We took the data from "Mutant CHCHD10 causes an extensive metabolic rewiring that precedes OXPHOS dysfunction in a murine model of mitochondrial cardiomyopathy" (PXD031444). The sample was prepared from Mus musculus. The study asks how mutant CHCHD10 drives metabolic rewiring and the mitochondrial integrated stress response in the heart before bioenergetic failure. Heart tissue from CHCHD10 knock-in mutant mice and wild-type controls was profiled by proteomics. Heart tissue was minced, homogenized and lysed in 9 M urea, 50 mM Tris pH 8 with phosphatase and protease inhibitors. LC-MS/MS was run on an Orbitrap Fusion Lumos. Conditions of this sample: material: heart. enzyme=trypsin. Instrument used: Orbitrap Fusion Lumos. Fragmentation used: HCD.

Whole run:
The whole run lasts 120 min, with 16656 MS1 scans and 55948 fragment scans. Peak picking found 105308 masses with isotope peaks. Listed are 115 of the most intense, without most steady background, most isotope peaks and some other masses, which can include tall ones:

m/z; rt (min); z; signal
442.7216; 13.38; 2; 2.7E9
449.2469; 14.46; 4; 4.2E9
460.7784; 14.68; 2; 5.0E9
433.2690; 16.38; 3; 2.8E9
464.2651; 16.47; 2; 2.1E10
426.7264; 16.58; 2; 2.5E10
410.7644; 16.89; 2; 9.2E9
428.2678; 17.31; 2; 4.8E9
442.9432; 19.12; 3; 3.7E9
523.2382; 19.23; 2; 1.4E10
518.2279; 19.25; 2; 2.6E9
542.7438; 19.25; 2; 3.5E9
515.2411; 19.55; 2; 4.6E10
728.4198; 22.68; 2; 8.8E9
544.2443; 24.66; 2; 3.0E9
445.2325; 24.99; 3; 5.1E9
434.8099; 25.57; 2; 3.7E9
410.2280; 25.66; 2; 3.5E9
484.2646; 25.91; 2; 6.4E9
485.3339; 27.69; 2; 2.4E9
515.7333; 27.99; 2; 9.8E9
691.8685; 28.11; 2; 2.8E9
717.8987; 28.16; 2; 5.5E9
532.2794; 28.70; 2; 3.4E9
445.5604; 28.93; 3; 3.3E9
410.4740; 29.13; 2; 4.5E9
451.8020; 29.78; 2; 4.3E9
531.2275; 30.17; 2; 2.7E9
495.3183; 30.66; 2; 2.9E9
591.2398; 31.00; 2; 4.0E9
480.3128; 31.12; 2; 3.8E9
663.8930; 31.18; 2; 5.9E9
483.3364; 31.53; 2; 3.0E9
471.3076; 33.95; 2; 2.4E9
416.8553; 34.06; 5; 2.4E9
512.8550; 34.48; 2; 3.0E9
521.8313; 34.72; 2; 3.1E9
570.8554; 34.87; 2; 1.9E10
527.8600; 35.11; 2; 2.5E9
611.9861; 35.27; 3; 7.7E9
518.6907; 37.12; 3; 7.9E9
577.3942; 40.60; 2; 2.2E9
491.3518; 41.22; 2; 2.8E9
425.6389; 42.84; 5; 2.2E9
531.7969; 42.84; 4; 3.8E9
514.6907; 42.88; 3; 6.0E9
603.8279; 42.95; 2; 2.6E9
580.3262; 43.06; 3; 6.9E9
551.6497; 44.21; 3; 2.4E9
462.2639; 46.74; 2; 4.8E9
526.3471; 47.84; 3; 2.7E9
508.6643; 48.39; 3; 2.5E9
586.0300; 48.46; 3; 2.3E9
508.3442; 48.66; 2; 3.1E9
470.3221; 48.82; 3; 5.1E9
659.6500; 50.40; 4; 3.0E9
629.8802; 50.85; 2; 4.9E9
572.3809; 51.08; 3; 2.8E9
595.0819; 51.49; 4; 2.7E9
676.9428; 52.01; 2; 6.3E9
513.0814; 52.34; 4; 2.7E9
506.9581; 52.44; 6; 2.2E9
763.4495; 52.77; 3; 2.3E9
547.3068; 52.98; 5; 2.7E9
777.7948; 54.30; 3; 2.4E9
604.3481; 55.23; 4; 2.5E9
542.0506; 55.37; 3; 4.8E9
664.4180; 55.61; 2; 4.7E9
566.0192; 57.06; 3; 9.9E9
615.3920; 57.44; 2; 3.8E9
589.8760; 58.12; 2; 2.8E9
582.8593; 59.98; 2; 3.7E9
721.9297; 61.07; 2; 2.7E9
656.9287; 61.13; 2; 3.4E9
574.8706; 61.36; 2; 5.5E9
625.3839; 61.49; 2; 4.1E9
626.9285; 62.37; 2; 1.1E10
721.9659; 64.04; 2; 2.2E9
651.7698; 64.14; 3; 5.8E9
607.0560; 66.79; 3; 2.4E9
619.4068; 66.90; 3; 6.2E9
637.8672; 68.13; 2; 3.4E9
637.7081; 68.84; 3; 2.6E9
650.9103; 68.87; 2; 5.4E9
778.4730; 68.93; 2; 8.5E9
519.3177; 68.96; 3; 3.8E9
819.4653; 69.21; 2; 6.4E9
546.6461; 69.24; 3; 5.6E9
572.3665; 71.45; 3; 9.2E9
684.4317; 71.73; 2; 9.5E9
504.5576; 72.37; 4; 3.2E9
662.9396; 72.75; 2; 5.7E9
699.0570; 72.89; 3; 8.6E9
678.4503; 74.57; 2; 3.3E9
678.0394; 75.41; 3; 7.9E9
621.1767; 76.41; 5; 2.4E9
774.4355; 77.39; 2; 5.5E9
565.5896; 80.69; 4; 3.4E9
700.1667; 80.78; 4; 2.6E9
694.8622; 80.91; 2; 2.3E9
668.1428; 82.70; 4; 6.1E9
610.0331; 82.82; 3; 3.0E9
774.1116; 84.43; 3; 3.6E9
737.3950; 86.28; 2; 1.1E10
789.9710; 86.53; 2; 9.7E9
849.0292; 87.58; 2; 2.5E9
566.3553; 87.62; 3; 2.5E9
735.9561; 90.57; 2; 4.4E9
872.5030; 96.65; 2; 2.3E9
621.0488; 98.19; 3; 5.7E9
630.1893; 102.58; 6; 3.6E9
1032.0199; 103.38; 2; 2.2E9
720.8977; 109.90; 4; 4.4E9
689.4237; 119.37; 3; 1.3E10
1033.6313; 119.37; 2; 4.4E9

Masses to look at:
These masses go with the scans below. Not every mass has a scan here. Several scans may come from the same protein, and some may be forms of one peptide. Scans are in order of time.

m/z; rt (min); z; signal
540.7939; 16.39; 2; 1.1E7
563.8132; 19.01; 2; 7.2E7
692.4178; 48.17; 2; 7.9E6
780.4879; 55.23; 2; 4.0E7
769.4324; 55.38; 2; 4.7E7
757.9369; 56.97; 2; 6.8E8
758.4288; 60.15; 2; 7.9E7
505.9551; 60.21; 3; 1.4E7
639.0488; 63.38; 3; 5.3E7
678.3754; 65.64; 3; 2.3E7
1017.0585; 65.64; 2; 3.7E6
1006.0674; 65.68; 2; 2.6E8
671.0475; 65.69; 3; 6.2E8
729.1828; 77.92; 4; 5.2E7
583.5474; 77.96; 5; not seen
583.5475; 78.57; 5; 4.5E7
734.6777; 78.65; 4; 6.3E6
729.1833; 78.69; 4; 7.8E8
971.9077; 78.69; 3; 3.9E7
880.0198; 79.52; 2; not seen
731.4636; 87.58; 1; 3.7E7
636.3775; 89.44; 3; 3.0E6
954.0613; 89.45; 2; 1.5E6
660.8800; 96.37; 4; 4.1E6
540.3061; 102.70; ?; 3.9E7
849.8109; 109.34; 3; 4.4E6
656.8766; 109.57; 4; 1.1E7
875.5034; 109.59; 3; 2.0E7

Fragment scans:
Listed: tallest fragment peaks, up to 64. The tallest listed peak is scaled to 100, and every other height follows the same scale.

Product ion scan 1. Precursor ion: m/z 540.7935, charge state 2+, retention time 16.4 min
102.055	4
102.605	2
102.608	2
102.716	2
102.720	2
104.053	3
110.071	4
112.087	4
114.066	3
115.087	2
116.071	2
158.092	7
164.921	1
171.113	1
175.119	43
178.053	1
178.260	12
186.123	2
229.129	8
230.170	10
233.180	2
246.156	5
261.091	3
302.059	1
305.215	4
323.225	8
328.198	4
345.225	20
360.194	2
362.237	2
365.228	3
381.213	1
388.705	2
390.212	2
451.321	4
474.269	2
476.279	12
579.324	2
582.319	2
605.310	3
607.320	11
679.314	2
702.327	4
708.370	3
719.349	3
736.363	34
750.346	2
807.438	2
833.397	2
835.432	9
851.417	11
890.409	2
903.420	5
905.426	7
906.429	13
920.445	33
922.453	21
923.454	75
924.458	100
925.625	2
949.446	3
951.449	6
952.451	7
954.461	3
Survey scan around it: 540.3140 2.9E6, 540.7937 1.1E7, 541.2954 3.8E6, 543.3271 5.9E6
Peaks accounted for:
| m/z | ion |
|---|---|
| 102.06 | imm(E) |
| 104.05 | imm(M) |
| 112.09 | imm(R-17) |
| 158.09 | y1-17 |
| 175.12 | y1 |
| 229.13 | y2-17 |
| 246.16 | y2 |
| 305.22 | tag ion |
| 328.20 | y3-17 |
| 345.23 | y3 |
| 362.24 | b1 |
| 474.27 | y4 |
| 476.28 | b2 |
| 579.32 | a3 |
| 605.31 | y5 |
| 607.32 | b3 |
| 702.33 | y6-17 |
| 708.37 | a4 |
| 719.35 | y6 |
| 736.36 | b4 |
| 807.44 | a5 |
| 835.43 | b5 |
Match: [+304.2071]-GNMEVAR
Match confidence: 0.99
From: Charged multivesicular body protein 1B1 (Chmp1b1, Q99LU0)

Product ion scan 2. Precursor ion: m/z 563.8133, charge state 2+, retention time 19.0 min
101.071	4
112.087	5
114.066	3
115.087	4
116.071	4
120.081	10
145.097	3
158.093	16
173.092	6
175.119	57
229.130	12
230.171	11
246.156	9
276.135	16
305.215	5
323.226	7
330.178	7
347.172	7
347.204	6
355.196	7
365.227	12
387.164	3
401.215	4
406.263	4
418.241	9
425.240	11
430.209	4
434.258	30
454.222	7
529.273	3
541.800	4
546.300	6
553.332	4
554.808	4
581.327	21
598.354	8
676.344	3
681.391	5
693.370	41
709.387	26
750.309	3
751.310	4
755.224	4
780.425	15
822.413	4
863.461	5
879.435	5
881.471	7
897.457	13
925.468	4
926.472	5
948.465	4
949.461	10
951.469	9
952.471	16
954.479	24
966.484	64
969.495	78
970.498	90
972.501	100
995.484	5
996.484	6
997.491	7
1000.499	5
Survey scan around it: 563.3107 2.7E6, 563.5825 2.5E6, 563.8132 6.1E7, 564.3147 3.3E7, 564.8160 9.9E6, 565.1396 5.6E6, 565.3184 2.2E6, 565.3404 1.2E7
Peaks accounted for:
| m/z | ion |
|---|---|
| 101.07 | imm(Q) |
| 112.09 | imm(R-17) |
| 120.08 | imm(F) |
| 158.09 | y1-17 |
| 175.12 | y1 |
| 229.13 | y2-17 |
| 246.16 | y2 |
| 305.22 | tag ion |
| 330.18 | y3-17 |
| 347.17 | int(FQA) |
| 347.20 | y3 |
| 401.22 | y4-17 |
| 406.26 | a1 |
| 418.24 | y4 |
| 434.26 | b1 |
| 529.27 | y5-17 |
| 546.30 | y5 |
| 553.33 | a2 |
| 554.81 | precursor-18^2 |
| 581.33 | b2 |
| 676.34 | y6-17 |
| 681.39 | a3 |
| 693.37 | y6 |
| 709.39 | b3 |
| 780.43 | b4 |
| 863.46 | b5-18 |
| 881.47 | b5 |
Match: [+304.2071]-EFQATAR
Match confidence: 0.99
From: Medium-chain specific acyl-CoA dehydrogenase, mitochondrial (Acadm, P45952)

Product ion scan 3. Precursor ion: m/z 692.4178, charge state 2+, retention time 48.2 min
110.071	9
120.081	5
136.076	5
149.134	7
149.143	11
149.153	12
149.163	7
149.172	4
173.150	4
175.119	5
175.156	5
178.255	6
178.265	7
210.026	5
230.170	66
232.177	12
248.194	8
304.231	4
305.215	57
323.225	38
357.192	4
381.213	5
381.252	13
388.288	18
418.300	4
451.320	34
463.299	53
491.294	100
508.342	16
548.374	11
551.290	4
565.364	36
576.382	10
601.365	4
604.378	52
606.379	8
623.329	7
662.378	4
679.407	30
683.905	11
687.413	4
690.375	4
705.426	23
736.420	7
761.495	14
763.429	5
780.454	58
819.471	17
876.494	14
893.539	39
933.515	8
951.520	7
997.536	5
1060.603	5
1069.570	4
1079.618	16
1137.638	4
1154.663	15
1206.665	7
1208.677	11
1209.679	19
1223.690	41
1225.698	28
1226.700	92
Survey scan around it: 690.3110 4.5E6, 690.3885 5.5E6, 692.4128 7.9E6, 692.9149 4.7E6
Peaks accounted for:
| m/z | ion |
|---|---|
| 305.22 | tag ion |
| 451.32 | y1 |
| 463.30 | a1 |
| 491.29 | b1 |
| 508.34 | y2 |
| 565.36 | y3 |
| 576.38 | a2 |
| 604.38 | b2 |
| 662.38 | y4-17 |
| 679.41 | y4 |
| 683.91 | precursor-17^2 |
| 687.41 | b3-18 |
| 705.43 | b3 |
| 763.43 | y5-17 |
| 780.45 | y5 |
| 819.47 | b4 |
| 876.49 | b5 |
| 893.54 | y6 |
| 933.52 | b6 |
Match: [+304.2071]-WITNGGK[+304.2071]
Match confidence: 0.99
From: Medium-chain specific acyl-CoA dehydrogenase, mitochondrial (Acadm, P45952)

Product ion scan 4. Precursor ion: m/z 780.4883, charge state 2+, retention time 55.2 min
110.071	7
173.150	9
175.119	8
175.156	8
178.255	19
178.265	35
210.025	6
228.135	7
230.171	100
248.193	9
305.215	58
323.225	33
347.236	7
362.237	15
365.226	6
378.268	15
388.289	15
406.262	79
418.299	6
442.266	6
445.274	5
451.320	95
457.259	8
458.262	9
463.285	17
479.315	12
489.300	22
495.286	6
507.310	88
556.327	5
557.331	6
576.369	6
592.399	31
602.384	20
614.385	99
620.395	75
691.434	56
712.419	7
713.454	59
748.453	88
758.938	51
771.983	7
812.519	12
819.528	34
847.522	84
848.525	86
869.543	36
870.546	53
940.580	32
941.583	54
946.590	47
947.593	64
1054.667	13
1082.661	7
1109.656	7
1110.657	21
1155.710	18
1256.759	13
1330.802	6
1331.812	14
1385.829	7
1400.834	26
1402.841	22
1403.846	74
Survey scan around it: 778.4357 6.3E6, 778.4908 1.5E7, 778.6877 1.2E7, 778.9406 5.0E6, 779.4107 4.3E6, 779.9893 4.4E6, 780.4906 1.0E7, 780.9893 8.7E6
Peaks accounted for:
| m/z | ion |
|---|---|
| 305.22 | tag ion |
| 378.27 | a1 |
| 406.26 | b1 |
| 442.27 | int(ITLN) |
| 451.32 | y1 |
| 592.40 | a3 |
| 602.38 | b3-18 |
| 614.39 | y2 |
| 620.40 | b3 |
| 713.45 | y3 |
| 819.53 | a5 |
| 847.52 | b5 |
| 848.53 | b5 isotope |
| 940.58 | y5 |
| 946.59 | b6 |
| 1109.66 | b7 |
Match: [+304.2071]-TITLNVYK[+304.2071]
Match confidence: 0.80
Next best: [+304.2071]-TTILNVYK[+304.2071] 0.15
From: Protein CLEC16A (Clec16a, Q80U30), if the peptide is right

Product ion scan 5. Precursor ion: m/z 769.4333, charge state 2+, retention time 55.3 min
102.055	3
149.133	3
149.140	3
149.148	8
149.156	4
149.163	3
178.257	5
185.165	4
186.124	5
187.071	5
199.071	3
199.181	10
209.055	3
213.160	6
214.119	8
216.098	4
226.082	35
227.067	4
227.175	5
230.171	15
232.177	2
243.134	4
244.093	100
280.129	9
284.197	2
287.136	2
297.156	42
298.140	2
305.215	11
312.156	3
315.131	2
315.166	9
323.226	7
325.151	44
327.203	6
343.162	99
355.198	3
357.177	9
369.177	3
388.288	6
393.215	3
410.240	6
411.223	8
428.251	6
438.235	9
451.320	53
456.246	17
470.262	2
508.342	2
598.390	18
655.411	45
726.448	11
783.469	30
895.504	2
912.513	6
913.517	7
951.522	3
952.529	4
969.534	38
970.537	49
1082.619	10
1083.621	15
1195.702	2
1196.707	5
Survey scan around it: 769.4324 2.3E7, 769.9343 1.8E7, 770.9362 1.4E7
Peaks accounted for:
| m/z | ion |
|---|---|
| 102.06 | a1 |
| 185.17 | int(VL-28) |
| 186.12 | int(NV-28) |
| 187.07 | int(GE) |
| 199.18 | int(LI-28) |
| 213.16 | int(VL) |
| 214.12 | int(NV) |
| 216.10 | a2 |
| 226.08 | b2-18 |
| 227.07 | b2-17 |
| 227.18 | int(LI) |
| 244.09 | b2 |
| 284.20 | int(LIG) |
| 305.22 | tag ion |
| 315.13 | int(GEGA) |
| 315.17 | a3 |
| 325.15 | b3-18 |
| 327.20 | int(NVL) |
| 343.16 | b3 |
| 357.18 | int(IGEG) |
| 428.25 | a4 |
| 438.24 | b4-18 |
| 451.32 | y1 |
| 456.25 | b4 |
| 598.39 | y2 |
| 655.41 | y3 |
| 726.45 | y4 |
| 783.47 | y5 |
| 912.51 | y6 |
| 951.52 | y7-18 |
| 969.53 | y7 |
| 1082.62 | y8 |
| 1195.70 | y9 |
Match: ENVLIGEGAGFK[+304.2071]
Match confidence: 0.99
From: Medium-chain specific acyl-CoA dehydrogenase, mitochondrial (Acadm, P45952)

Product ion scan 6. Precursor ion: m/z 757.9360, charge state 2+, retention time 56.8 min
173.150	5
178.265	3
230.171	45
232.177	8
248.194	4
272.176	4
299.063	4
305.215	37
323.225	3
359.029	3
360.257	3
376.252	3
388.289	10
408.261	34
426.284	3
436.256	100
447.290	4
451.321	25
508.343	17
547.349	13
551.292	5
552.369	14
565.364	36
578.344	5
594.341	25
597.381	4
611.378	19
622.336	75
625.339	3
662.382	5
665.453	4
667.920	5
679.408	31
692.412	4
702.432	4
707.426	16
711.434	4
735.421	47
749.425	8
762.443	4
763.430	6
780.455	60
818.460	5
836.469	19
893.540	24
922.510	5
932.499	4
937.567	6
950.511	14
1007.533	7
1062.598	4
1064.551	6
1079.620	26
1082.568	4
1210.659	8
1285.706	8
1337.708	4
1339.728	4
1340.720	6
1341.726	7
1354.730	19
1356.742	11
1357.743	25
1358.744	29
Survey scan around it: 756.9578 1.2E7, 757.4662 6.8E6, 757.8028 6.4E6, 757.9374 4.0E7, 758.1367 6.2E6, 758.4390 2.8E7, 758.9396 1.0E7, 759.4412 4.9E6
Relative to scan 3, the neutral mass is about 131.04 Da heavier. Shared peaks include scan 3's y1, y2, y3, y4, y5 and y6. Shifted by that mass: scan 3's b1 to 622.34 (b2 here), b2 to 735.42 (b3 here), b3 to 836.47 (b4 here), b4 to 950.51 (b5 here), b5 to 1007.53 (b6 here).
Peaks accounted for:
| m/z | ion |
|---|---|
| 305.22 | tag ion |
| 408.26 | a1 |
| 436.26 | b1 |
| 451.32 | y1 |
| 508.34 | y2 |
| 565.36 | y3 |
| 594.34 | a2 |
| 622.34 | b2 |
| 662.38 | y4-17 |
| 679.41 | y4 |
| 707.43 | a3 |
| 735.42 | b3 |
| 749.43 | precursor-17^2 |
| 762.44 | y5-18 |
| 763.43 | y5-17 |
| 780.46 | y5 |
| 818.46 | b4-18 |
| 836.47 | b4 |
| 893.54 | y6 |
| 932.50 | b5-18 |
| 950.51 | b5 |
| 1007.53 | b6 |
| 1062.60 | y7-17 |
| 1064.55 | b7 |
| 1079.62 | y7 |
Match: [+304.2071]-MWITNGGK[+304.2071]
Match confidence: 0.99
From: Medium-chain specific acyl-CoA dehydrogenase, mitochondrial (Acadm, P45952)

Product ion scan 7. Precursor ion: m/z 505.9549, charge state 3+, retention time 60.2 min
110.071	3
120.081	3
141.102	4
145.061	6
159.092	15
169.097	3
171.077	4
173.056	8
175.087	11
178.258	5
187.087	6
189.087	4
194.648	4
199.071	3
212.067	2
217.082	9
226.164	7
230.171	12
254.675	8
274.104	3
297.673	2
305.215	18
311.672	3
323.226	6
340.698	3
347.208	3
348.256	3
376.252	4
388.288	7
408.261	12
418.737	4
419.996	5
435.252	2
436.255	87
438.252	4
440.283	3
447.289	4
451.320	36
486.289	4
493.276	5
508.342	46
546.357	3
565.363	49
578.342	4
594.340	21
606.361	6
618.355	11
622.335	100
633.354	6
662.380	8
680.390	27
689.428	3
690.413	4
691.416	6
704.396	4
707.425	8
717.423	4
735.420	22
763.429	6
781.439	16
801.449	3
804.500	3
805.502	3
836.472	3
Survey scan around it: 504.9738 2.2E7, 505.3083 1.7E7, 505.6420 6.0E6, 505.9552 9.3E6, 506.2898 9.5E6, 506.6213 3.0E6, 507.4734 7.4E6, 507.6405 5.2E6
Relative to scan 6, this peptide measures about 0.99 Da heavier. The peaks in common include that scan's b1, b2, b3, b4, y1, y2 and y3. Moved by the same mass: that scan's y4 to 680.39, y5 to 781.44.
Peaks accounted for:
| m/z | ion |
|---|---|
| 145.06 | int(N[+0.9840]G-28) |
| 159.09 | imm(W) |
| 173.06 | int(N[+0.9840]G) |
| 189.09 | int(TN[+0.9840]-28) |
| 199.07 | int(TN[+0.9840]-18) |
| 217.08 | int(TN[+0.9840]) |
| 226.16 | y1^2 |
| 254.68 | y2^2 |
| 274.10 | int(TN[+0.9840]G) |
| 305.22 | tag ion |
| 340.70 | y4^2 |
| 408.26 | a1 |
| 436.26 | b1 |
| 451.32 | y1 |
| 508.34 | y2 |
| 565.36 | y3 |
| 594.34 | a2 |
| 622.34 | b2 |
| 662.38 | y4-18 |
| 680.39 | y4 |
| 707.43 | a3 |
| 735.42 | b3 |
| 763.43 | y5-18 |
| 781.44 | y5 |
| 836.47 | b4 |
Match: [+304.2071]-MWITN[+0.9840]GGK[+304.2071]
Match confidence: 0.99
From: Medium-chain specific acyl-CoA dehydrogenase, mitochondrial (Acadm, P45952)

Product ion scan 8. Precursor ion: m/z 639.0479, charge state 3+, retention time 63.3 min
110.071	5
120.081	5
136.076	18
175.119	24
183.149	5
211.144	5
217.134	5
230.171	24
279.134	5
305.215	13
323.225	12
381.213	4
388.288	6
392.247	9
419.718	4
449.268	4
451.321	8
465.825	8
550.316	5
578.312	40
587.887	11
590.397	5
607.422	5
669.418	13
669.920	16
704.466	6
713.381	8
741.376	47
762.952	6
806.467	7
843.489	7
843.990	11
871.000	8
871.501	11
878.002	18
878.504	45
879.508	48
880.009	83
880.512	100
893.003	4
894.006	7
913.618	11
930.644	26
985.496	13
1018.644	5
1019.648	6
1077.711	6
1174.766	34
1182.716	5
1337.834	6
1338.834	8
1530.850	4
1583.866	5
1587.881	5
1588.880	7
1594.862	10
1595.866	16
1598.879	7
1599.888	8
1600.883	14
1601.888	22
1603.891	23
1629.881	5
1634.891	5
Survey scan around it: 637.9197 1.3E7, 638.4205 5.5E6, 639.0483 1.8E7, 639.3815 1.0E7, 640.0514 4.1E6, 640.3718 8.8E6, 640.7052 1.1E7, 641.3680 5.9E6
Peaks accounted for:
| m/z | ion |
|---|---|
| 120.08 | imm(F) |
| 136.08 | imm(Y) |
| 175.12 | y1 |
| 305.22 | tag ion |
| 392.25 | b1 |
| 449.27 | b2 |
| 465.83 | y5^2 |
| 550.32 | a3 |
| 578.31 | b3 |
| 587.89 | y7^2 |
| 590.40 | y2-17 |
| 607.42 | y2 |
| 669.42 | y8^2 |
| 669.92 | y8^2 isotope |
| 713.38 | a4 |
| 741.38 | b4 |
| 913.62 | y5-17 |
| 930.64 | y5 |
| 985.50 | b6 |
| 1077.71 | y6 |
| 1174.77 | y7 |
| 1337.83 | y8 |
| 1338.83 | y8 isotope |
Match: [+304.2071]-SGEYPFPLIK[+304.2071]R
Match confidence: 0.99
From: Medium-chain specific acyl-CoA dehydrogenase, mitochondrial (Acadm, P45952)

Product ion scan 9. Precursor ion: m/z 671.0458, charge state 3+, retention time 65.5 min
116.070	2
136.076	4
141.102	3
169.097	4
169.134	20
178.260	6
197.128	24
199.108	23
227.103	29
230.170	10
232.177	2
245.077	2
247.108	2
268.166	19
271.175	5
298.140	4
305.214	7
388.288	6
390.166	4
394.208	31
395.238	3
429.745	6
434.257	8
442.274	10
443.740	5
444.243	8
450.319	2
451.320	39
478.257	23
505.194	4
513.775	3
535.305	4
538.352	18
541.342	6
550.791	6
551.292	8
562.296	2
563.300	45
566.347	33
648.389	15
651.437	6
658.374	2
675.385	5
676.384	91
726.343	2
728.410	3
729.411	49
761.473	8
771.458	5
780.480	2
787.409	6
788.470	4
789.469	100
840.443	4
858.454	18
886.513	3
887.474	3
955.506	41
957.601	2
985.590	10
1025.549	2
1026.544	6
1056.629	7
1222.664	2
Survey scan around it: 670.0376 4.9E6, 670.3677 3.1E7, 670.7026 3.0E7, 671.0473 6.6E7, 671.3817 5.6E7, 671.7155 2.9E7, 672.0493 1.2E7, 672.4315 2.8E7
Peaks accounted for:
| m/z | ion |
|---|---|
| 136.08 | imm(Y) |
| 141.10 | int(AP-28) |
| 169.10 | int(AP) |
| 169.13 | int(PV-28) |
| 197.13 | int(PV) |
| 199.11 | int(PE-28) |
| 227.10 | int(PE) |
| 268.17 | int(PVA) |
| 298.14 | int(APE) |
| 305.21 | tag ion |
| 390.17 | int(PEY) |
| 434.26 | b1 |
| 451.32 | y1 |
| 478.26 | y5^2 |
| 505.19 | int(PEYD) |
| 513.78 | y6^2 |
| 535.31 | a2 |
| 563.30 | b2 |
| 566.35 | y2 |
| 648.39 | a3 |
| 658.37 | b3-18 |
| 676.38 | b3 |
| 729.41 | y3 |
| 761.47 | a4 |
| 771.46 | b4-18 |
| 789.47 | b4 |
| 840.44 | y4-18 |
| 858.45 | y4 |
| 886.51 | b5 |
| 955.51 | y5 |
| 957.60 | a6 |
| 985.59 | b6 |
| 1026.54 | y6 |
| 1056.63 | b7 |
| 1222.66 | y8 |
Match: [+304.2071]-EEIIPVAPEYDK[+304.2071]
Match confidence: 0.99
From: Medium-chain specific acyl-CoA dehydrogenase, mitochondrial (Acadm, P45952)

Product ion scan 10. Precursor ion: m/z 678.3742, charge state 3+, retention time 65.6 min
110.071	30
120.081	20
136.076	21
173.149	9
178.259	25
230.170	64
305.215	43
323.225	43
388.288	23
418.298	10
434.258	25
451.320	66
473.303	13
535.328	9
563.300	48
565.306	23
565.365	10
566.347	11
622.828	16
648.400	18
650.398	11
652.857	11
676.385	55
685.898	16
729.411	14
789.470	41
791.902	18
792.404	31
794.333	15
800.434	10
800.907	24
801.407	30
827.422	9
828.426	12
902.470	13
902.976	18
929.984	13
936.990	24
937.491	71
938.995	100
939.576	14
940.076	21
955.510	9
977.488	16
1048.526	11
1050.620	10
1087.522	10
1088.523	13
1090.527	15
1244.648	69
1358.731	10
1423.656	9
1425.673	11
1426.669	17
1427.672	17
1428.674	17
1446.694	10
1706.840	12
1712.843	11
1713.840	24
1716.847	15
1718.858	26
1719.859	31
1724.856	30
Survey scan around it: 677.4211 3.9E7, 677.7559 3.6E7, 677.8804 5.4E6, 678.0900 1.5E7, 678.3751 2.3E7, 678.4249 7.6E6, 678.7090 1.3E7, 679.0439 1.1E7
Relative to scan 9, this peptide measures about 21.99 Da heavier. Recurring here: scan 9's b1, b2, b3, b4, y1, y2 and y3. Moved by the same mass: scan 9's y5 to 977.49, y6 to 1048.53, y8 to 1244.65.
Peaks accounted for:
| m/z | ion |
|---|---|
| 136.08 | imm(Y) |
| 305.22 | tag ion |
| 434.26 | b1 |
| 451.32 | y1 |
| 563.30 | b2 |
| 566.35 | y2 |
| 622.83 | y8^2 |
| 676.39 | b3 |
| 729.41 | y3 |
| 789.47 | b4 |
| 800.43 | y11^2 |
| 977.49 | y5 |
| 1048.53 | y6 |
| 1244.65 | y8 |
Match: [+304.2071]-EEIIPVAPEYDK[+304.2071] with a sodium ion in place of a proton (+21.982 Da); the site is not settled
Match confidence: 0.90
From: Medium-chain specific acyl-CoA dehydrogenase, mitochondrial (Acadm, P45952)

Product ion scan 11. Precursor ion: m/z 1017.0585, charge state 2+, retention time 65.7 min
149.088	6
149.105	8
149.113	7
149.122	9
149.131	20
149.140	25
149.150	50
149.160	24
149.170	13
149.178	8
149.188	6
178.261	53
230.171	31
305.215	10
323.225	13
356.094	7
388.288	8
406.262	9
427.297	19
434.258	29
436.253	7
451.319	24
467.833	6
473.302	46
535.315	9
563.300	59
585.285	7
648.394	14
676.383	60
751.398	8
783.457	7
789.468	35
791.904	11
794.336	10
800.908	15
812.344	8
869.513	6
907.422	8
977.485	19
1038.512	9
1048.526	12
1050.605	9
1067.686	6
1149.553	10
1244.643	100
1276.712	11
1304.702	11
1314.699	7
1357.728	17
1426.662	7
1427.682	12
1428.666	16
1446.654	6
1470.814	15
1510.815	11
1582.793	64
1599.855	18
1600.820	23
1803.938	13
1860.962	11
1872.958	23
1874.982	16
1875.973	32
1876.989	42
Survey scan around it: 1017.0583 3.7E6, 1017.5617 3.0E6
The same neutral mass as scan 10, in a different charge state and at about the same time. A modification may sit on another residue here, which would move the fragments between the two sites. Recurring here: that scan's b1, b2, b3, b4, y1, y5, y6 and y8.
Peaks accounted for:
| m/z | ion |
|---|---|
| 305.22 | tag ion |
| 406.26 | a1 |
| 434.26 | b1 |
| 451.32 | y1 |
| 563.30 | b2 |
| 648.39 | a3 |
| 676.38 | b3 |
| 751.40 | y3 |
| 789.47 | b4 |
| 977.49 | y5 |
| 1048.53 | y6 |
| 1244.64 | y8 |
| 1357.73 | y9 |
| 1470.81 | y10 |
| 1582.79 | b11 |
| 1599.86 | y11 |
Match: [+304.2071]-EEIIPVAPEYDK[+304.2071] with a sodium ion in place of a proton (+21.982 Da); the site is not settled
Match confidence: 0.90
From: Medium-chain specific acyl-CoA dehydrogenase, mitochondrial (Acadm, P45952)

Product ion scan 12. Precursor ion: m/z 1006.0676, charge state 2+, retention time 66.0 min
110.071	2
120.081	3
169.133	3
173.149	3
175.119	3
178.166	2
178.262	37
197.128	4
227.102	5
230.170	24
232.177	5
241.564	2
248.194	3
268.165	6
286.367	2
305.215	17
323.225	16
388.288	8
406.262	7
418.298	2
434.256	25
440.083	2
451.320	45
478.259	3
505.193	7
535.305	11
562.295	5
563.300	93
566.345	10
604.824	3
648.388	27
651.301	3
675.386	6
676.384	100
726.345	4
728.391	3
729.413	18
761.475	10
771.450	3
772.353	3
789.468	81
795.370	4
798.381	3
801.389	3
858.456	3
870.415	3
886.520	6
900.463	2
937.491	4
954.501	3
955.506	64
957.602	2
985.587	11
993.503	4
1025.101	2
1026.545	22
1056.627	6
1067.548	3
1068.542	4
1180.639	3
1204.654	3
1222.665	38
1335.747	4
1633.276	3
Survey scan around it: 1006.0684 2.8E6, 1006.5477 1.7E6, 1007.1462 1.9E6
The same neutral mass as scan 9, in a different charge state. Shared peaks include scan 9's b7, y1, y2, y3, y4, y5, y6 and y8.
Peaks accounted for:
| m/z | ion |
|---|---|
| 169.13 | int(PV-28) |
| 197.13 | int(PV) |
| 227.10 | int(PE) |
| 268.17 | int(PVA) |
| 305.22 | tag ion |
| 406.26 | a1 |
| 434.26 | b1 |
| 451.32 | y1 |
| 505.19 | int(PEYD) |
| 535.31 | a2 |
| 563.30 | b2 |
| 566.35 | y2 |
| 648.39 | a3 |
| 676.38 | b3 |
| 729.41 | y3 |
| 761.48 | a4 |
| 771.45 | b4-18 |
| 789.47 | b4 |
| 858.46 | y4 |
| 886.52 | b5 |
| 937.49 | y5-18 |
| 955.51 | y5 |
| 985.59 | b6 |
| 1026.55 | y6 |
| 1056.63 | b7 |
| 1204.65 | y8-18 |
| 1222.67 | y8 |
| 1335.75 | y9 |
Match: [+304.2071]-EEIIPVAPEYDK[+304.2071]
Match confidence: 0.99
From: Medium-chain specific acyl-CoA dehydrogenase, mitochondrial (Acadm, P45952)

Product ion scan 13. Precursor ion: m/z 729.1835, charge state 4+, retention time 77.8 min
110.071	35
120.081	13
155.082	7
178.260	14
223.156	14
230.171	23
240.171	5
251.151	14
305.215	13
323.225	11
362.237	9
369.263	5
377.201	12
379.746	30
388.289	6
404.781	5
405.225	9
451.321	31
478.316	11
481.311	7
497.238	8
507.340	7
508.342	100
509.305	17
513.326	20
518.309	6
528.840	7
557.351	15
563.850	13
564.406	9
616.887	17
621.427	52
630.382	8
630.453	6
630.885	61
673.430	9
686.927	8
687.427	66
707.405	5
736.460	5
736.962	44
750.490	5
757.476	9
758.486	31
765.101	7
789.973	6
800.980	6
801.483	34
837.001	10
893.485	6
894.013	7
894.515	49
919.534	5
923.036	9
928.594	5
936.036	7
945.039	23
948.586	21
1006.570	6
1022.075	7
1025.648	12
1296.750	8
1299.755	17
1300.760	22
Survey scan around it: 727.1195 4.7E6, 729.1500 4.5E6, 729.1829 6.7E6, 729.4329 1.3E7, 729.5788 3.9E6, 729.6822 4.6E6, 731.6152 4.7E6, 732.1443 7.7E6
Peaks accounted for:
| m/z | ion |
|---|---|
| 110.07 | imm(H) |
| 120.08 | imm(F) |
| 155.08 | int(PG) |
| 223.16 | int(IH-28) |
| 251.15 | int(IH) |
| 305.22 | tag ion |
| 369.26 | b1^2 |
| 379.75 | y4^2 |
| 404.78 | b2^2 |
| 405.23 | int(PGIH) |
| 451.32 | y1 |
| 478.32 | b3^2 |
| 508.34 | y2 |
| 513.33 | y7^2 |
| 518.31 | int(PGIHI) |
| 528.84 | b4^2 |
| 557.35 | b5^2 |
| 563.85 | y8^2 |
| 621.43 | y3 |
| 630.89 | b6^2 |
| 687.43 | b7^2 |
| 736.96 | b8^2 |
| 758.49 | y4 |
| 765.10 | b16^3 |
| 801.48 | b9^2 |
| 837.00 | b10^2 |
| 894.52 | b11^2 |
| 928.59 | y6 |
| 936.04 | b12-18^2 |
| 945.04 | b12^2 |
| 1022.08 | b14^2 |
| 1025.65 | y7 |
Match: [+304.2071]-K[+304.2071]AFTGFIVEADTPGIHIGK[+304.2071]
Match confidence: 0.99
From: Medium-chain specific acyl-CoA dehydrogenase, mitochondrial (Acadm, P45952)

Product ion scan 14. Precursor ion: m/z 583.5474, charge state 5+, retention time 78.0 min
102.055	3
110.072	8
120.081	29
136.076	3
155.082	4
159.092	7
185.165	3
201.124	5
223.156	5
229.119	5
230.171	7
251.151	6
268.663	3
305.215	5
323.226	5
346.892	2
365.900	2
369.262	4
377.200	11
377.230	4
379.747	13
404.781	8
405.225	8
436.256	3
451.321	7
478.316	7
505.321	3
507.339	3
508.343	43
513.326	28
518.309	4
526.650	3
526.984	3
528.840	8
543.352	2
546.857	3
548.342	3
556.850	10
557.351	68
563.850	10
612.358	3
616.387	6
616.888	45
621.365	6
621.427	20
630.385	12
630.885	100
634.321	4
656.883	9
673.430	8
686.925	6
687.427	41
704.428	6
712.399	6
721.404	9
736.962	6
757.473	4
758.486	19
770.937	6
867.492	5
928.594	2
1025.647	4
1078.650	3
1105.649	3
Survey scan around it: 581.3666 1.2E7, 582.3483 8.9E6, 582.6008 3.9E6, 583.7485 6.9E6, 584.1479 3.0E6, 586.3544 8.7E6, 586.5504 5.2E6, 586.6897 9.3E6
Same neutral mass as scan 13, at another charge and at about the same time. Recurring here: that scan's y2, y3, y4, y4^2, y6, y7, y7^2 and y8^2.
Peaks accounted for:
| m/z | ion |
|---|---|
| 102.06 | imm(E) |
| 110.07 | imm(H) |
| 120.08 | imm(F) |
| 155.08 | int(PG) |
| 201.12 | int(VE-28) |
| 223.16 | int(IH-28) |
| 229.12 | int(VE) |
| 251.15 | int(IH) |
| 305.22 | tag ion |
| 369.26 | b1^2 |
| 379.75 | y4^2 |
| 404.78 | b2^2 |
| 405.23 | int(PGIH) |
| 451.32 | y1 |
| 478.32 | b3^2 |
| 508.34 | y2 |
| 513.33 | y7^2 |
| 518.31 | int(PGIHI) |
| 528.84 | b4^2 |
| 548.34 | b5-18^2 |
| 557.35 | b5^2 |
| 563.85 | y8^2 |
| 612.36 | y9-18^2 |
| 621.37 | y9^2 |
| 621.43 | y3 |
| 630.89 | b6^2 |
| 656.88 | y10^2 |
| 687.43 | b7^2 |
| 712.40 | y11-18^2 |
| 721.40 | y11^2 |
| 736.96 | b8^2 |
| 758.49 | y4 |
| 770.94 | y12^2 |
| 928.59 | y6 |
| 1025.65 | y7 |
Match: [+304.2071]-K[+304.2071]AFTGFIVEADTPGIHIGK[+304.2071]
Match confidence: 0.99
From: Medium-chain specific acyl-CoA dehydrogenase, mitochondrial (Acadm, P45952)

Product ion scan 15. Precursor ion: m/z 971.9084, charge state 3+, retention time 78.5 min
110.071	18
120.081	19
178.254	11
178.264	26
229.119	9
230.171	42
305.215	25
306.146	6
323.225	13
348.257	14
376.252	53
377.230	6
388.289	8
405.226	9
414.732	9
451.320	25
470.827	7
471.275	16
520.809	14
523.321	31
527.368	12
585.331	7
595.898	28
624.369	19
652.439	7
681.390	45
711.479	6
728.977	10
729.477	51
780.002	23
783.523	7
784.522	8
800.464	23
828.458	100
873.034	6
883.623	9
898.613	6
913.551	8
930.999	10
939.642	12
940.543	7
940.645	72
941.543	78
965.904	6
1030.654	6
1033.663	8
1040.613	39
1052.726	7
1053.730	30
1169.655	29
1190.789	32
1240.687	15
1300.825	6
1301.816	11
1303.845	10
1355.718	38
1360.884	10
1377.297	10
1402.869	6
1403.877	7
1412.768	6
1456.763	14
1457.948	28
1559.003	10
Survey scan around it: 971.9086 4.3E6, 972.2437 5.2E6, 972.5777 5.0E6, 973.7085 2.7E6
Peaks accounted for:
| m/z | ion |
|---|---|
| 110.07 | imm(H) |
| 120.08 | imm(F) |
| 229.12 | int(VE) |
| 305.22 | tag ion |
| 306.15 | int(FTG) |
| 348.26 | a1 |
| 376.25 | b1 |
| 405.23 | int(PGIH) |
| 451.32 | y1 |
| 470.83 | y3^2 |
| 523.32 | b2 |
| 527.37 | y4^2 |
| 595.90 | y5^2 |
| 624.37 | b3 |
| 652.44 | y6^2 |
| 681.39 | b4 |
| 729.48 | y8^2 |
| 780.00 | y9^2 |
| 800.46 | a5 |
| 828.46 | b5 |
| 873.03 | y11^2 |
| 883.62 | y2 |
| 913.55 | a6 |
| 931.00 | b15^2 |
| 940.65 | y3 |
| 941.54 | b6 |
| 965.90 | precursor-18^3 |
| 1040.61 | b7 |
| 1053.73 | y4 |
| 1169.66 | b8 |
| 1190.79 | y5 |
| 1240.69 | b9 |
| 1355.72 | b10 |
| 1360.88 | y7 |
| 1456.76 | b11 |
| 1457.95 | y8 |
| 1559.00 | y9 |
Match: [+304.2071]-AFTGFIVEADTPGIHIGK[+304.2071]K[+304.2071]
Match confidence: 0.99
From: Medium-chain specific acyl-CoA dehydrogenase, mitochondrial (Acadm, P45952)

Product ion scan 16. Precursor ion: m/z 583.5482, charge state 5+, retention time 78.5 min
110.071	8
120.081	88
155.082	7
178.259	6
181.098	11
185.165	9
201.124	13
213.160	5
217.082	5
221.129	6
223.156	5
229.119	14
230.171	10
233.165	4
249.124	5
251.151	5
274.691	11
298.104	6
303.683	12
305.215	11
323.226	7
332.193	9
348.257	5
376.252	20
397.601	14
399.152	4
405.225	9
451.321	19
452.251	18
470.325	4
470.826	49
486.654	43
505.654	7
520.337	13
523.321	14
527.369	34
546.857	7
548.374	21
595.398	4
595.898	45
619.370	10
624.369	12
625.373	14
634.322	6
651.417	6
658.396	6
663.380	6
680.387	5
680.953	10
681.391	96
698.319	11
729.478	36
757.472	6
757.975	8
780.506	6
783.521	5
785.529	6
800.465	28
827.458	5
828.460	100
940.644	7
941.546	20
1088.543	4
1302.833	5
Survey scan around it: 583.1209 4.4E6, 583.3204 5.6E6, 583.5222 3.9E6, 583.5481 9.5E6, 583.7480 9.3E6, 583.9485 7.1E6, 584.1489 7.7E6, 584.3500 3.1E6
Same neutral mass as scan 15, at another charge and at about the same time. The peaks in common include scan 15's b5, b6, y1, y3, y3^2, y4^2, y5^2 and y8^2.
Peaks accounted for:
| m/z | ion |
|---|---|
| 110.07 | imm(H) |
| 120.08 | imm(F) |
| 155.08 | int(PG) |
| 185.17 | int(IV-28) |
| 201.12 | int(VE-28) |
| 213.16 | int(IV) |
| 217.08 | int(DT) |
| 221.13 | int(FT-28) |
| 223.16 | int(IH-28) |
| 229.12 | int(VE) |
| 249.12 | int(FT) |
| 251.15 | int(IH) |
| 305.22 | tag ion |
| 348.26 | a1 |
| 376.25 | b1 |
| 397.60 | y5^3 |
| 405.23 | int(PGIH) |
| 451.32 | y1 |
| 470.83 | y3^2 |
| 486.65 | y8^3 |
| 520.34 | y9^3 |
| 523.32 | b2 |
| 527.37 | y4^2 |
| 595.90 | y5^2 |
| 624.37 | b3 |
| 625.37 | y12^3 |
| 658.40 | y13^3 |
| 663.38 | b4-18 |
| 680.95 | y7^2 |
| 681.39 | b4 |
| 729.48 | y8^2 |
| 800.47 | a5 |
| 828.46 | b5 |
| 940.64 | y3 |
| 941.55 | b6 |
Match: [+304.2071]-AFTGFIVEADTPGIHIGK[+304.2071]K[+304.2071]
Match confidence: 0.99
From: Medium-chain specific acyl-CoA dehydrogenase, mitochondrial (Acadm, P45952)

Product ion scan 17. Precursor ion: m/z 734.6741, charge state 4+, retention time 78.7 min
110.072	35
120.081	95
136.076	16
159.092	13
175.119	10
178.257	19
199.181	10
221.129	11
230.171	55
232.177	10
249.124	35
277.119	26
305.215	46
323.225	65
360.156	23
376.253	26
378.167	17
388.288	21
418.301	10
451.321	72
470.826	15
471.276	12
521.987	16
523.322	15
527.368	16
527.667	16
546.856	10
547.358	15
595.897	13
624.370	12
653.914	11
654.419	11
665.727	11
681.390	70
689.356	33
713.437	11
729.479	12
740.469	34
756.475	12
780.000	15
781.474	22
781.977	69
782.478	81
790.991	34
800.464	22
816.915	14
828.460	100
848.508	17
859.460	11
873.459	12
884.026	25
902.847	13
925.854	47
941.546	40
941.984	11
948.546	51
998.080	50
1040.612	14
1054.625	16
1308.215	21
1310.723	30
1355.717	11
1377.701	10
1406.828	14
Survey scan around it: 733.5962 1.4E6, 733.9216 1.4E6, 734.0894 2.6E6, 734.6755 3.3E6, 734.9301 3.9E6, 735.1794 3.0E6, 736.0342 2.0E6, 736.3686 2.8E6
Relative to scan 16, this peptide measures about 21.96 Da heavier. Recurring here: scan 16's b4, b5, b6, y1, y3^2, y4^2, y5^2 and y8^2. Moved by the same mass, divided by the ion's charge: that scan's y13^3 to 665.73.
Peaks accounted for:
| m/z | ion |
|---|---|
| 110.07 | imm(H) |
| 120.08 | imm(F) |
| 221.13 | int(FT-28) |
| 249.12 | int(FT) |
| 305.22 | tag ion |
| 376.25 | b1 |
| 451.32 | y1 |
| 470.83 | y3^2 |
| 523.32 | b2 |
| 527.37 | y4^2 |
| 595.90 | y5^2 |
| 624.37 | b3 |
| 665.73 | y13^3 |
| 681.39 | b4 |
| 729.48 | y8^2 |
| 780.00 | y9^2 |
| 800.46 | a5 |
| 828.46 | b5 |
| 848.51 | y10^2 |
| 884.03 | y11^2 |
| 941.55 | b6 |
| 941.98 | b15^2 |
| 948.55 | y12^2 |
| 998.08 | y13^2 |
| 1040.61 | b7 |
| 1054.63 | y14^2 |
| 1377.70 | b10 |
Match: [+304.2071]-AFTGFIVEADTPGIHIGK[+304.2071]K[+304.2071] with a sodium ion in place of a proton (+21.982 Da) (unlocalised)
Match confidence: 0.90
From: Medium-chain specific acyl-CoA dehydrogenase, mitochondrial (Acadm, P45952)

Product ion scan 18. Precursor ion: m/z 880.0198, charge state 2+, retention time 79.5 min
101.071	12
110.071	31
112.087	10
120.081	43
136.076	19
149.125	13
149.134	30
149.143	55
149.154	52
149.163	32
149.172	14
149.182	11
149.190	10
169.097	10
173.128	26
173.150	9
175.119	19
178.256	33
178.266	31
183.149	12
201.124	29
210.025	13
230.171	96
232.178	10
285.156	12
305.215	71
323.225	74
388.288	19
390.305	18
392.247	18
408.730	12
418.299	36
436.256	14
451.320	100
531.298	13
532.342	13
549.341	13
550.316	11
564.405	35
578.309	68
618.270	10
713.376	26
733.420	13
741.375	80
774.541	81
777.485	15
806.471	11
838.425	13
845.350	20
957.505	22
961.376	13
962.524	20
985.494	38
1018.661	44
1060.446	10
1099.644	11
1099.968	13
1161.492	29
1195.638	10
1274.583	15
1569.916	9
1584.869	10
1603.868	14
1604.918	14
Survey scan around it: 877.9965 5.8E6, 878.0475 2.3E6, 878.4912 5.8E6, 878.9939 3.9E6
Against scan 8, this peptide measures about 156.10 Da lighter. The peaks in common include that scan's b1, b3, b4 and b6. Moved by the same mass: scan 8's y2 to 451.32 (y1 here), y5 to 774.54 (y4 here), y7 to 1018.66 (y6 here).
Peaks accounted for:
| m/z | ion |
|---|---|
| 120.08 | imm(F) |
| 136.08 | imm(Y) |
| 305.22 | tag ion |
| 392.25 | b1 |
| 451.32 | y1 |
| 550.32 | a3 |
| 564.41 | y2 |
| 578.31 | b3 |
| 713.38 | a4 |
| 741.38 | b4 |
| 774.54 | y4 |
| 838.43 | b5 |
| 957.51 | a6 |
| 985.49 | b6 |
| 1018.66 | y6 |
| 1195.64 | b8 |
Match: [+304.2071]-SGEYPFPLIK[+304.2071]
Match confidence: 0.99
From: Medium-chain specific acyl-CoA dehydrogenase, mitochondrial (Acadm, P45952)

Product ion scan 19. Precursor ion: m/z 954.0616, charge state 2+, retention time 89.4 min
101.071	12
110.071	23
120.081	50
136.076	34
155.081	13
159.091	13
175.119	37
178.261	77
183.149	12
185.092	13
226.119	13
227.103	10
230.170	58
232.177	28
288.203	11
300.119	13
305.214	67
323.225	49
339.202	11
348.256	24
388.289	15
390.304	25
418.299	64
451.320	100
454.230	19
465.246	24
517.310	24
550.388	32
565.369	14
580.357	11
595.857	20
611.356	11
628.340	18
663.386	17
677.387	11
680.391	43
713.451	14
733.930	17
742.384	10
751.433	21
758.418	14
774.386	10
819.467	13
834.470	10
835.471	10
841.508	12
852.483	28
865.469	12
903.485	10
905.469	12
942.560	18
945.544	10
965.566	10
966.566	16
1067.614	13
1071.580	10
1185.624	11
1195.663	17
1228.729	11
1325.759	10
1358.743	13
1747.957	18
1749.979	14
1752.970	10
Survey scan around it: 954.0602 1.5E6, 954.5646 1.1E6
Peaks accounted for:
| m/z | ion |
|---|---|
| 101.07 | imm(Q) |
| 120.08 | imm(F) |
| 136.08 | imm(Y) |
| 305.21 | tag ion |
| 390.30 | a1 |
| 418.30 | b1 |
| 451.32 | y1 |
| 550.39 | y2 |
| 565.37 | b2 |
| 680.39 | b3 |
| 713.45 | y3 |
| 751.43 | b4 |
| 834.47 | b5-18 |
| 835.47 | b5-18 isotope |
| 841.51 | y4 |
| 852.48 | b5 |
| 942.56 | y5 |
| 945.54 | precursor-17^2 |
| 965.57 | b6 |
Match: [+304.2071]-LFDATLTQYVK[+304.2071]
Match confidence: 0.99
From: Tetratricopeptide repeat protein 38 (Ttc38, A3KMP2)

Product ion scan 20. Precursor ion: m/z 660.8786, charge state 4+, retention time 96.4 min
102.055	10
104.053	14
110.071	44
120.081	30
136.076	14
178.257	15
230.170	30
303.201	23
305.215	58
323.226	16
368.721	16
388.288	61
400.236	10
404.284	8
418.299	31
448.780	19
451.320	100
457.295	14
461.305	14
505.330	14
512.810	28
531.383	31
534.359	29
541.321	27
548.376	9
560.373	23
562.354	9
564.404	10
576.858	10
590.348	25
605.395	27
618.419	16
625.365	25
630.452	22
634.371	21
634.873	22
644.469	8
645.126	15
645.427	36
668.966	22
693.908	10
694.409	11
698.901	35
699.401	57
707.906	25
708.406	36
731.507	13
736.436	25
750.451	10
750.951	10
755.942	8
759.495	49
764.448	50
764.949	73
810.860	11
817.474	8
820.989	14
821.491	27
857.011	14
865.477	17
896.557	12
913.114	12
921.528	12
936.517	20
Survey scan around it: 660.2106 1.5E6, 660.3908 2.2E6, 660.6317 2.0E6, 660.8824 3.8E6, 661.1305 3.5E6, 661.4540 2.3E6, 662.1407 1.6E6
Peaks accounted for:
| m/z | ion |
|---|---|
| 102.06 | imm(E) |
| 104.05 | imm(M) |
| 110.07 | imm(H) |
| 120.08 | imm(F) |
| 305.22 | tag ion |
| 418.30 | b1 |
| 448.78 | b5^2 |
| 451.32 | y1 |
| 512.81 | b6^2 |
| 531.38 | b2 |
| 541.32 | b7^2 |
| 625.37 | b9-18^2 |
| 630.45 | b3 |
| 634.37 | b9^2 |
| 634.87 | b9^2 isotope |
| 698.90 | b10-18^2 |
| 699.40 | b10-18^2 isotope |
| 707.91 | b10^2 |
| 708.41 | b10^2 isotope |
| 736.44 | y4-64 |
| 759.50 | b4 |
| 764.45 | b11^2 |
| 764.95 | b11^2 isotope |
| 820.99 | b12^2 |
| 821.49 | b12^2 isotope |
| 865.48 | y5-64 |
| 896.56 | b5 |
| 936.52 | y6-64 |
Match: [+304.2071]-LLVEHQGVSFLLAEM[+15.9949]AMK[+304.2071]
Match confidence: 0.55
Next best: [+304.2071]-LLVEHQGVSFLLAEMAM[+15.9949]K[+304.2071] 0.40
From: Medium-chain specific acyl-CoA dehydrogenase, mitochondrial (Acadm, P45952)

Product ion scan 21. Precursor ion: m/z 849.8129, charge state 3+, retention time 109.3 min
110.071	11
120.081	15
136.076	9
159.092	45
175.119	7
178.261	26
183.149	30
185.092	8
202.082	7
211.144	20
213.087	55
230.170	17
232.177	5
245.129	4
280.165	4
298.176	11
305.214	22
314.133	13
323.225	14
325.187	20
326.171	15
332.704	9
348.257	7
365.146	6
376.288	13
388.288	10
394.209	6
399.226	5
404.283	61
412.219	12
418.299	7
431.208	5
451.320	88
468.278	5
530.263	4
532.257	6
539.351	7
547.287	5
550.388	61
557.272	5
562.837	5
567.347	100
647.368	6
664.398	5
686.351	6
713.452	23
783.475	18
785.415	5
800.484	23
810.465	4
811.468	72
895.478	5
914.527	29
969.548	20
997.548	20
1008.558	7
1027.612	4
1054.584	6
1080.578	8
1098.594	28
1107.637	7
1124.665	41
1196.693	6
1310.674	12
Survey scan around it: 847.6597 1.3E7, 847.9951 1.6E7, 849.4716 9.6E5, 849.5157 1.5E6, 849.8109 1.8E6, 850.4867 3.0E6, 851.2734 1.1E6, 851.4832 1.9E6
Peaks accounted for:
| m/z | ion |
|---|---|
| 120.08 | imm(F) |
| 136.08 | imm(Y) |
| 159.09 | imm(W) |
| 183.15 | int(IP-28) |
| 185.09 | int(PD-28) |
| 202.08 | int(NS) |
| 211.14 | int(IP) |
| 213.09 | int(PD) |
| 245.13 | int(PF) |
| 305.21 | tag ion |
| 314.13 | int(TPD) |
| 325.19 | int(PLN) |
| 326.17 | int(PDI) |
| 365.15 | int(NSY) |
| 376.29 | a1 |
| 404.28 | b1 |
| 412.22 | int(PLNS) |
| 431.21 | int(PFW) |
| 451.32 | y1 |
| 532.26 | int(PFWT) |
| 539.35 | a2 |
| 550.39 | y2 |
| 562.84 | y7^2 |
| 567.35 | b2 |
| 664.40 | b3 |
| 713.45 | y3 |
| 783.48 | a4 |
| 800.48 | y4 |
| 811.47 | b4 |
| 914.53 | y5 |
| 969.55 | a5 |
| 997.55 | b5 |
| 1027.61 | y6 |
| 1080.58 | b6-18 |
| 1098.59 | b6 |
| 1107.64 | y7-17 |
| 1124.67 | y7 |
| 1310.67 | b8 |
Match: [+304.2071]-VYPFWTPDIPLNSYVK[+304.2071]
Match confidence: 0.99
From: Tetratricopeptide repeat protein 38 (Ttc38, A3KMP2)

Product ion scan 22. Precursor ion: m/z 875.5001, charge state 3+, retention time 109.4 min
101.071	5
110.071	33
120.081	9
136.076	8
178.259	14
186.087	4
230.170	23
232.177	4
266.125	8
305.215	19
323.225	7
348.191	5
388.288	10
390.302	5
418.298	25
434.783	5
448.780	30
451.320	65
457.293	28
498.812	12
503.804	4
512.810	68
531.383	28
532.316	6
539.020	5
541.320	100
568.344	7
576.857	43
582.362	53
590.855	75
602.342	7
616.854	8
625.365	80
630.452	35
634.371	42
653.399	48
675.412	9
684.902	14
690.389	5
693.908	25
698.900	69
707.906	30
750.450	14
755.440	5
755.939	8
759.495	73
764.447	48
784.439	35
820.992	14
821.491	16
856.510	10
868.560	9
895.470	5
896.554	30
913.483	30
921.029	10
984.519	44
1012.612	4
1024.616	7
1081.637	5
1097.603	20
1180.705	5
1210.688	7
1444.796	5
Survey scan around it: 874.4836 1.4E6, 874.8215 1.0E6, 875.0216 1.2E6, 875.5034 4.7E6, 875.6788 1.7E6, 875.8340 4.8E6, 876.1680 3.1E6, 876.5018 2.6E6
Peaks accounted for:
| m/z | ion |
|---|---|
| 101.07 | imm(Q) |
| 110.07 | imm(H) |
| 120.08 | imm(F) |
| 186.09 | int(QG) |
| 266.13 | int(HQ) |
| 305.22 | tag ion |
| 348.19 | int(SFL) |
| 390.30 | a1 |
| 418.30 | b1 |
| 448.78 | b5^2 |
| 451.32 | y1 |
| 503.80 | b6-18^2 |
| 512.81 | b6^2 |
| 531.38 | b2 |
| 532.32 | b7-18^2 |
| 541.32 | b7^2 |
| 582.36 | y2 |
| 590.86 | b8^2 |
| 625.37 | b9-18^2 |
| 630.45 | b3 |
| 634.37 | b9^2 |
| 653.40 | y3 |
| 698.90 | b10-18^2 |
| 707.91 | b10^2 |
| 755.44 | b11-18^2 |
| 755.94 | b11-17^2 |
| 759.50 | b4 |
| 764.45 | b11^2 |
| 784.44 | y4 |
| 820.99 | b12^2 |
| 821.49 | b12^2 isotope |
| 856.51 | b13^2 |
| 868.56 | a5 |
| 895.47 | y5-18 |
| 896.55 | b5 |
| 913.48 | y5 |
| 921.03 | b14^2 |
| 984.52 | y6 |
| 1024.62 | b6 |
| 1081.64 | b7 |
| 1097.60 | y7 |
| 1180.71 | b8 |
| 1210.69 | y8 |
| 1444.80 | y10 |
Match: [+304.2071]-LLVEHQGVSFLLAEMAMK[+304.2071]
Match confidence: 0.99
From: Medium-chain specific acyl-CoA dehydrogenase, mitochondrial (Acadm, P45952)

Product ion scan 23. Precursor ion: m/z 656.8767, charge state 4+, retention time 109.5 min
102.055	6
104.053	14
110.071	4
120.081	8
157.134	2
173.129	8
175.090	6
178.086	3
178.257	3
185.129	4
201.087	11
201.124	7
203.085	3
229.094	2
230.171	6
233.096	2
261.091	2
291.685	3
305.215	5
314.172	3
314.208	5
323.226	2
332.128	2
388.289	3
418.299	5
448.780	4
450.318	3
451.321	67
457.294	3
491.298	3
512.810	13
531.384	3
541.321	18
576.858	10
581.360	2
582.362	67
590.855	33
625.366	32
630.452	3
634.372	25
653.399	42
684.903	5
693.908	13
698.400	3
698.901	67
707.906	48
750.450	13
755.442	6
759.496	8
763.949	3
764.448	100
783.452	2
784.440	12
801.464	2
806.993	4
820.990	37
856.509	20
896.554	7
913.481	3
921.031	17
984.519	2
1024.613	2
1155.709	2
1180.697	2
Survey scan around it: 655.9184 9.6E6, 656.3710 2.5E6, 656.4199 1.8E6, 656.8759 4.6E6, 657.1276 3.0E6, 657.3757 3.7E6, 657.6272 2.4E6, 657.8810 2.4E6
The same neutral mass as scan 22, in a different charge state and at about the same time. The peaks in common include scan 22's b13^2, b14^2, y1, y2, y3, y4, y5 and y6.
Peaks accounted for:
| m/z | ion |
|---|---|
| 102.06 | imm(E) |
| 104.05 | imm(M) |
| 110.07 | imm(H) |
| 120.08 | imm(F) |
| 157.13 | int(LA-28) |
| 175.09 | int(MA-28) |
| 185.13 | int(LA) |
| 201.09 | int(AE) |
| 203.09 | int(MA) |
| 233.10 | int(EM-28) |
| 261.09 | int(EM) |
| 291.69 | y2^2 |
| 305.22 | tag ion |
| 314.17 | int(LAE) |
| 332.13 | int(AEM) |
| 418.30 | b1 |
| 448.78 | b5^2 |
| 451.32 | y1 |
| 512.81 | b6^2 |
| 531.38 | b2 |
| 541.32 | b7^2 |
| 582.36 | y2 |
| 590.86 | b8^2 |
| 625.37 | b9-18^2 |
| 630.45 | b3 |
| 634.37 | b9^2 |
| 653.40 | y3 |
| 698.90 | b10-18^2 |
| 707.91 | b10^2 |
| 755.44 | b11-18^2 |
| 759.50 | b4 |
| 764.45 | b11^2 |
| 784.44 | y4 |
| 820.99 | b12^2 |
| 856.51 | b13^2 |
| 896.55 | b5 |
| 913.48 | y5 |
| 921.03 | b14^2 |
| 984.52 | y6 |
| 1024.61 | b6 |
| 1180.70 | b8 |
Match: [+304.2071]-LLVEHQGVSFLLAEMAMK[+304.2071]
Match confidence: 0.99
From: Medium-chain specific acyl-CoA dehydrogenase, mitochondrial (Acadm, P45952)

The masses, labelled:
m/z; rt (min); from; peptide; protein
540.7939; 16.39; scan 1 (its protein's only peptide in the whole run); [+304.2071]-GNMEVAR; Chmp1b1 (rests on one peptide)
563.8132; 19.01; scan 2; [+304.2071]-EFQATAR; Acadm
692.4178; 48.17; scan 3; [+304.2071]-WITNGGK[+304.2071]; Acadm
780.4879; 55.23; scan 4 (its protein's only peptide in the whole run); [+304.2071]-TITLNVYK[+304.2071] (uncertain); Clec16a, if the peptide is right (rests on one peptide)
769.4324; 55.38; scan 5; ENVLIGEGAGFK[+304.2071]; Acadm
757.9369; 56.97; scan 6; [+304.2071]-MWITNGGK[+304.2071]; Acadm
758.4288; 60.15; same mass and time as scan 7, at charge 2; [+304.2071]-MWITN[+0.9840]GGK[+304.2071]; Acadm
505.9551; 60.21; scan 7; [+304.2071]-MWITN[+0.9840]GGK[+304.2071]; Acadm
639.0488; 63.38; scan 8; [+304.2071]-SGEYPFPLIK[+304.2071]R; Acadm
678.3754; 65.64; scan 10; [+304.2071]-EEIIPVAPEYDK[+304.2071], carrying a sodium ion in place of a proton (+21.982 Da) at an undetermined site; Acadm
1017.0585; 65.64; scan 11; [+304.2071]-EEIIPVAPEYDK[+304.2071], carrying a sodium ion in place of a proton (+21.982 Da) at an undetermined site; Acadm
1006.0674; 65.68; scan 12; [+304.2071]-EEIIPVAPEYDK[+304.2071]; Acadm
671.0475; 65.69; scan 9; [+304.2071]-EEIIPVAPEYDK[+304.2071]; Acadm
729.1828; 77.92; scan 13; [+304.2071]-K[+304.2071]AFTGFIVEADTPGIHIGK[+304.2071]; Acadm
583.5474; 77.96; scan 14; [+304.2071]-K[+304.2071]AFTGFIVEADTPGIHIGK[+304.2071]; Acadm
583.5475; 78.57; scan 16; [+304.2071]-AFTGFIVEADTPGIHIGK[+304.2071]K[+304.2071]; Acadm
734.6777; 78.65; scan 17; [+304.2071]-AFTGFIVEADTPGIHIGK[+304.2071]K[+304.2071] with a sodium ion in place of a proton (+21.982 Da); the site is not settled; Acadm
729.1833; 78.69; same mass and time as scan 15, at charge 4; [+304.2071]-AFTGFIVEADTPGIHIGK[+304.2071]K[+304.2071]; Acadm
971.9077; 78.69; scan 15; [+304.2071]-AFTGFIVEADTPGIHIGK[+304.2071]K[+304.2071]; Acadm
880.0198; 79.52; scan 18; [+304.2071]-SGEYPFPLIK[+304.2071]; Acadm
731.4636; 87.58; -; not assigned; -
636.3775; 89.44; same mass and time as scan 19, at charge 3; [+304.2071]-LFDATLTQYVK[+304.2071]; Ttc38
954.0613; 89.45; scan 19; [+304.2071]-LFDATLTQYVK[+304.2071]; Ttc38
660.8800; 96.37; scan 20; [+304.2071]-LLVEHQGVSFLLAEM[+15.9949]AMK[+304.2071] (site uncertain); Acadm
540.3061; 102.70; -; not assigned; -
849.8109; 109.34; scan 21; [+304.2071]-VYPFWTPDIPLNSYVK[+304.2071]; Ttc38
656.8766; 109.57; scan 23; [+304.2071]-LLVEHQGVSFLLAEMAMK[+304.2071]; Acadm
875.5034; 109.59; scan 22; [+304.2071]-LLVEHQGVSFLLAEMAMK[+304.2071]; Acadm

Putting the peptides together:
- Scans 2, 3, 5, 6, 7, 8, 9, 10, 11, 12, 13, 14, 15, 16, 17, 18, 20, 22 and 23: 10 peptides of Medium-chain specific acyl-CoA dehydrogenase, mitochondrial (Acadm, P45952). These scans cover residues 47-53, 58-80, 190-197, 217-236, 260-271 and 312-329 of its 421 residues.
- Scans 19 and 21: 2 peptides of Tetratricopeptide repeat protein 38 (Ttc38, A3KMP2). These scans cover residues 26-36 and 164-179 of its 465 residues.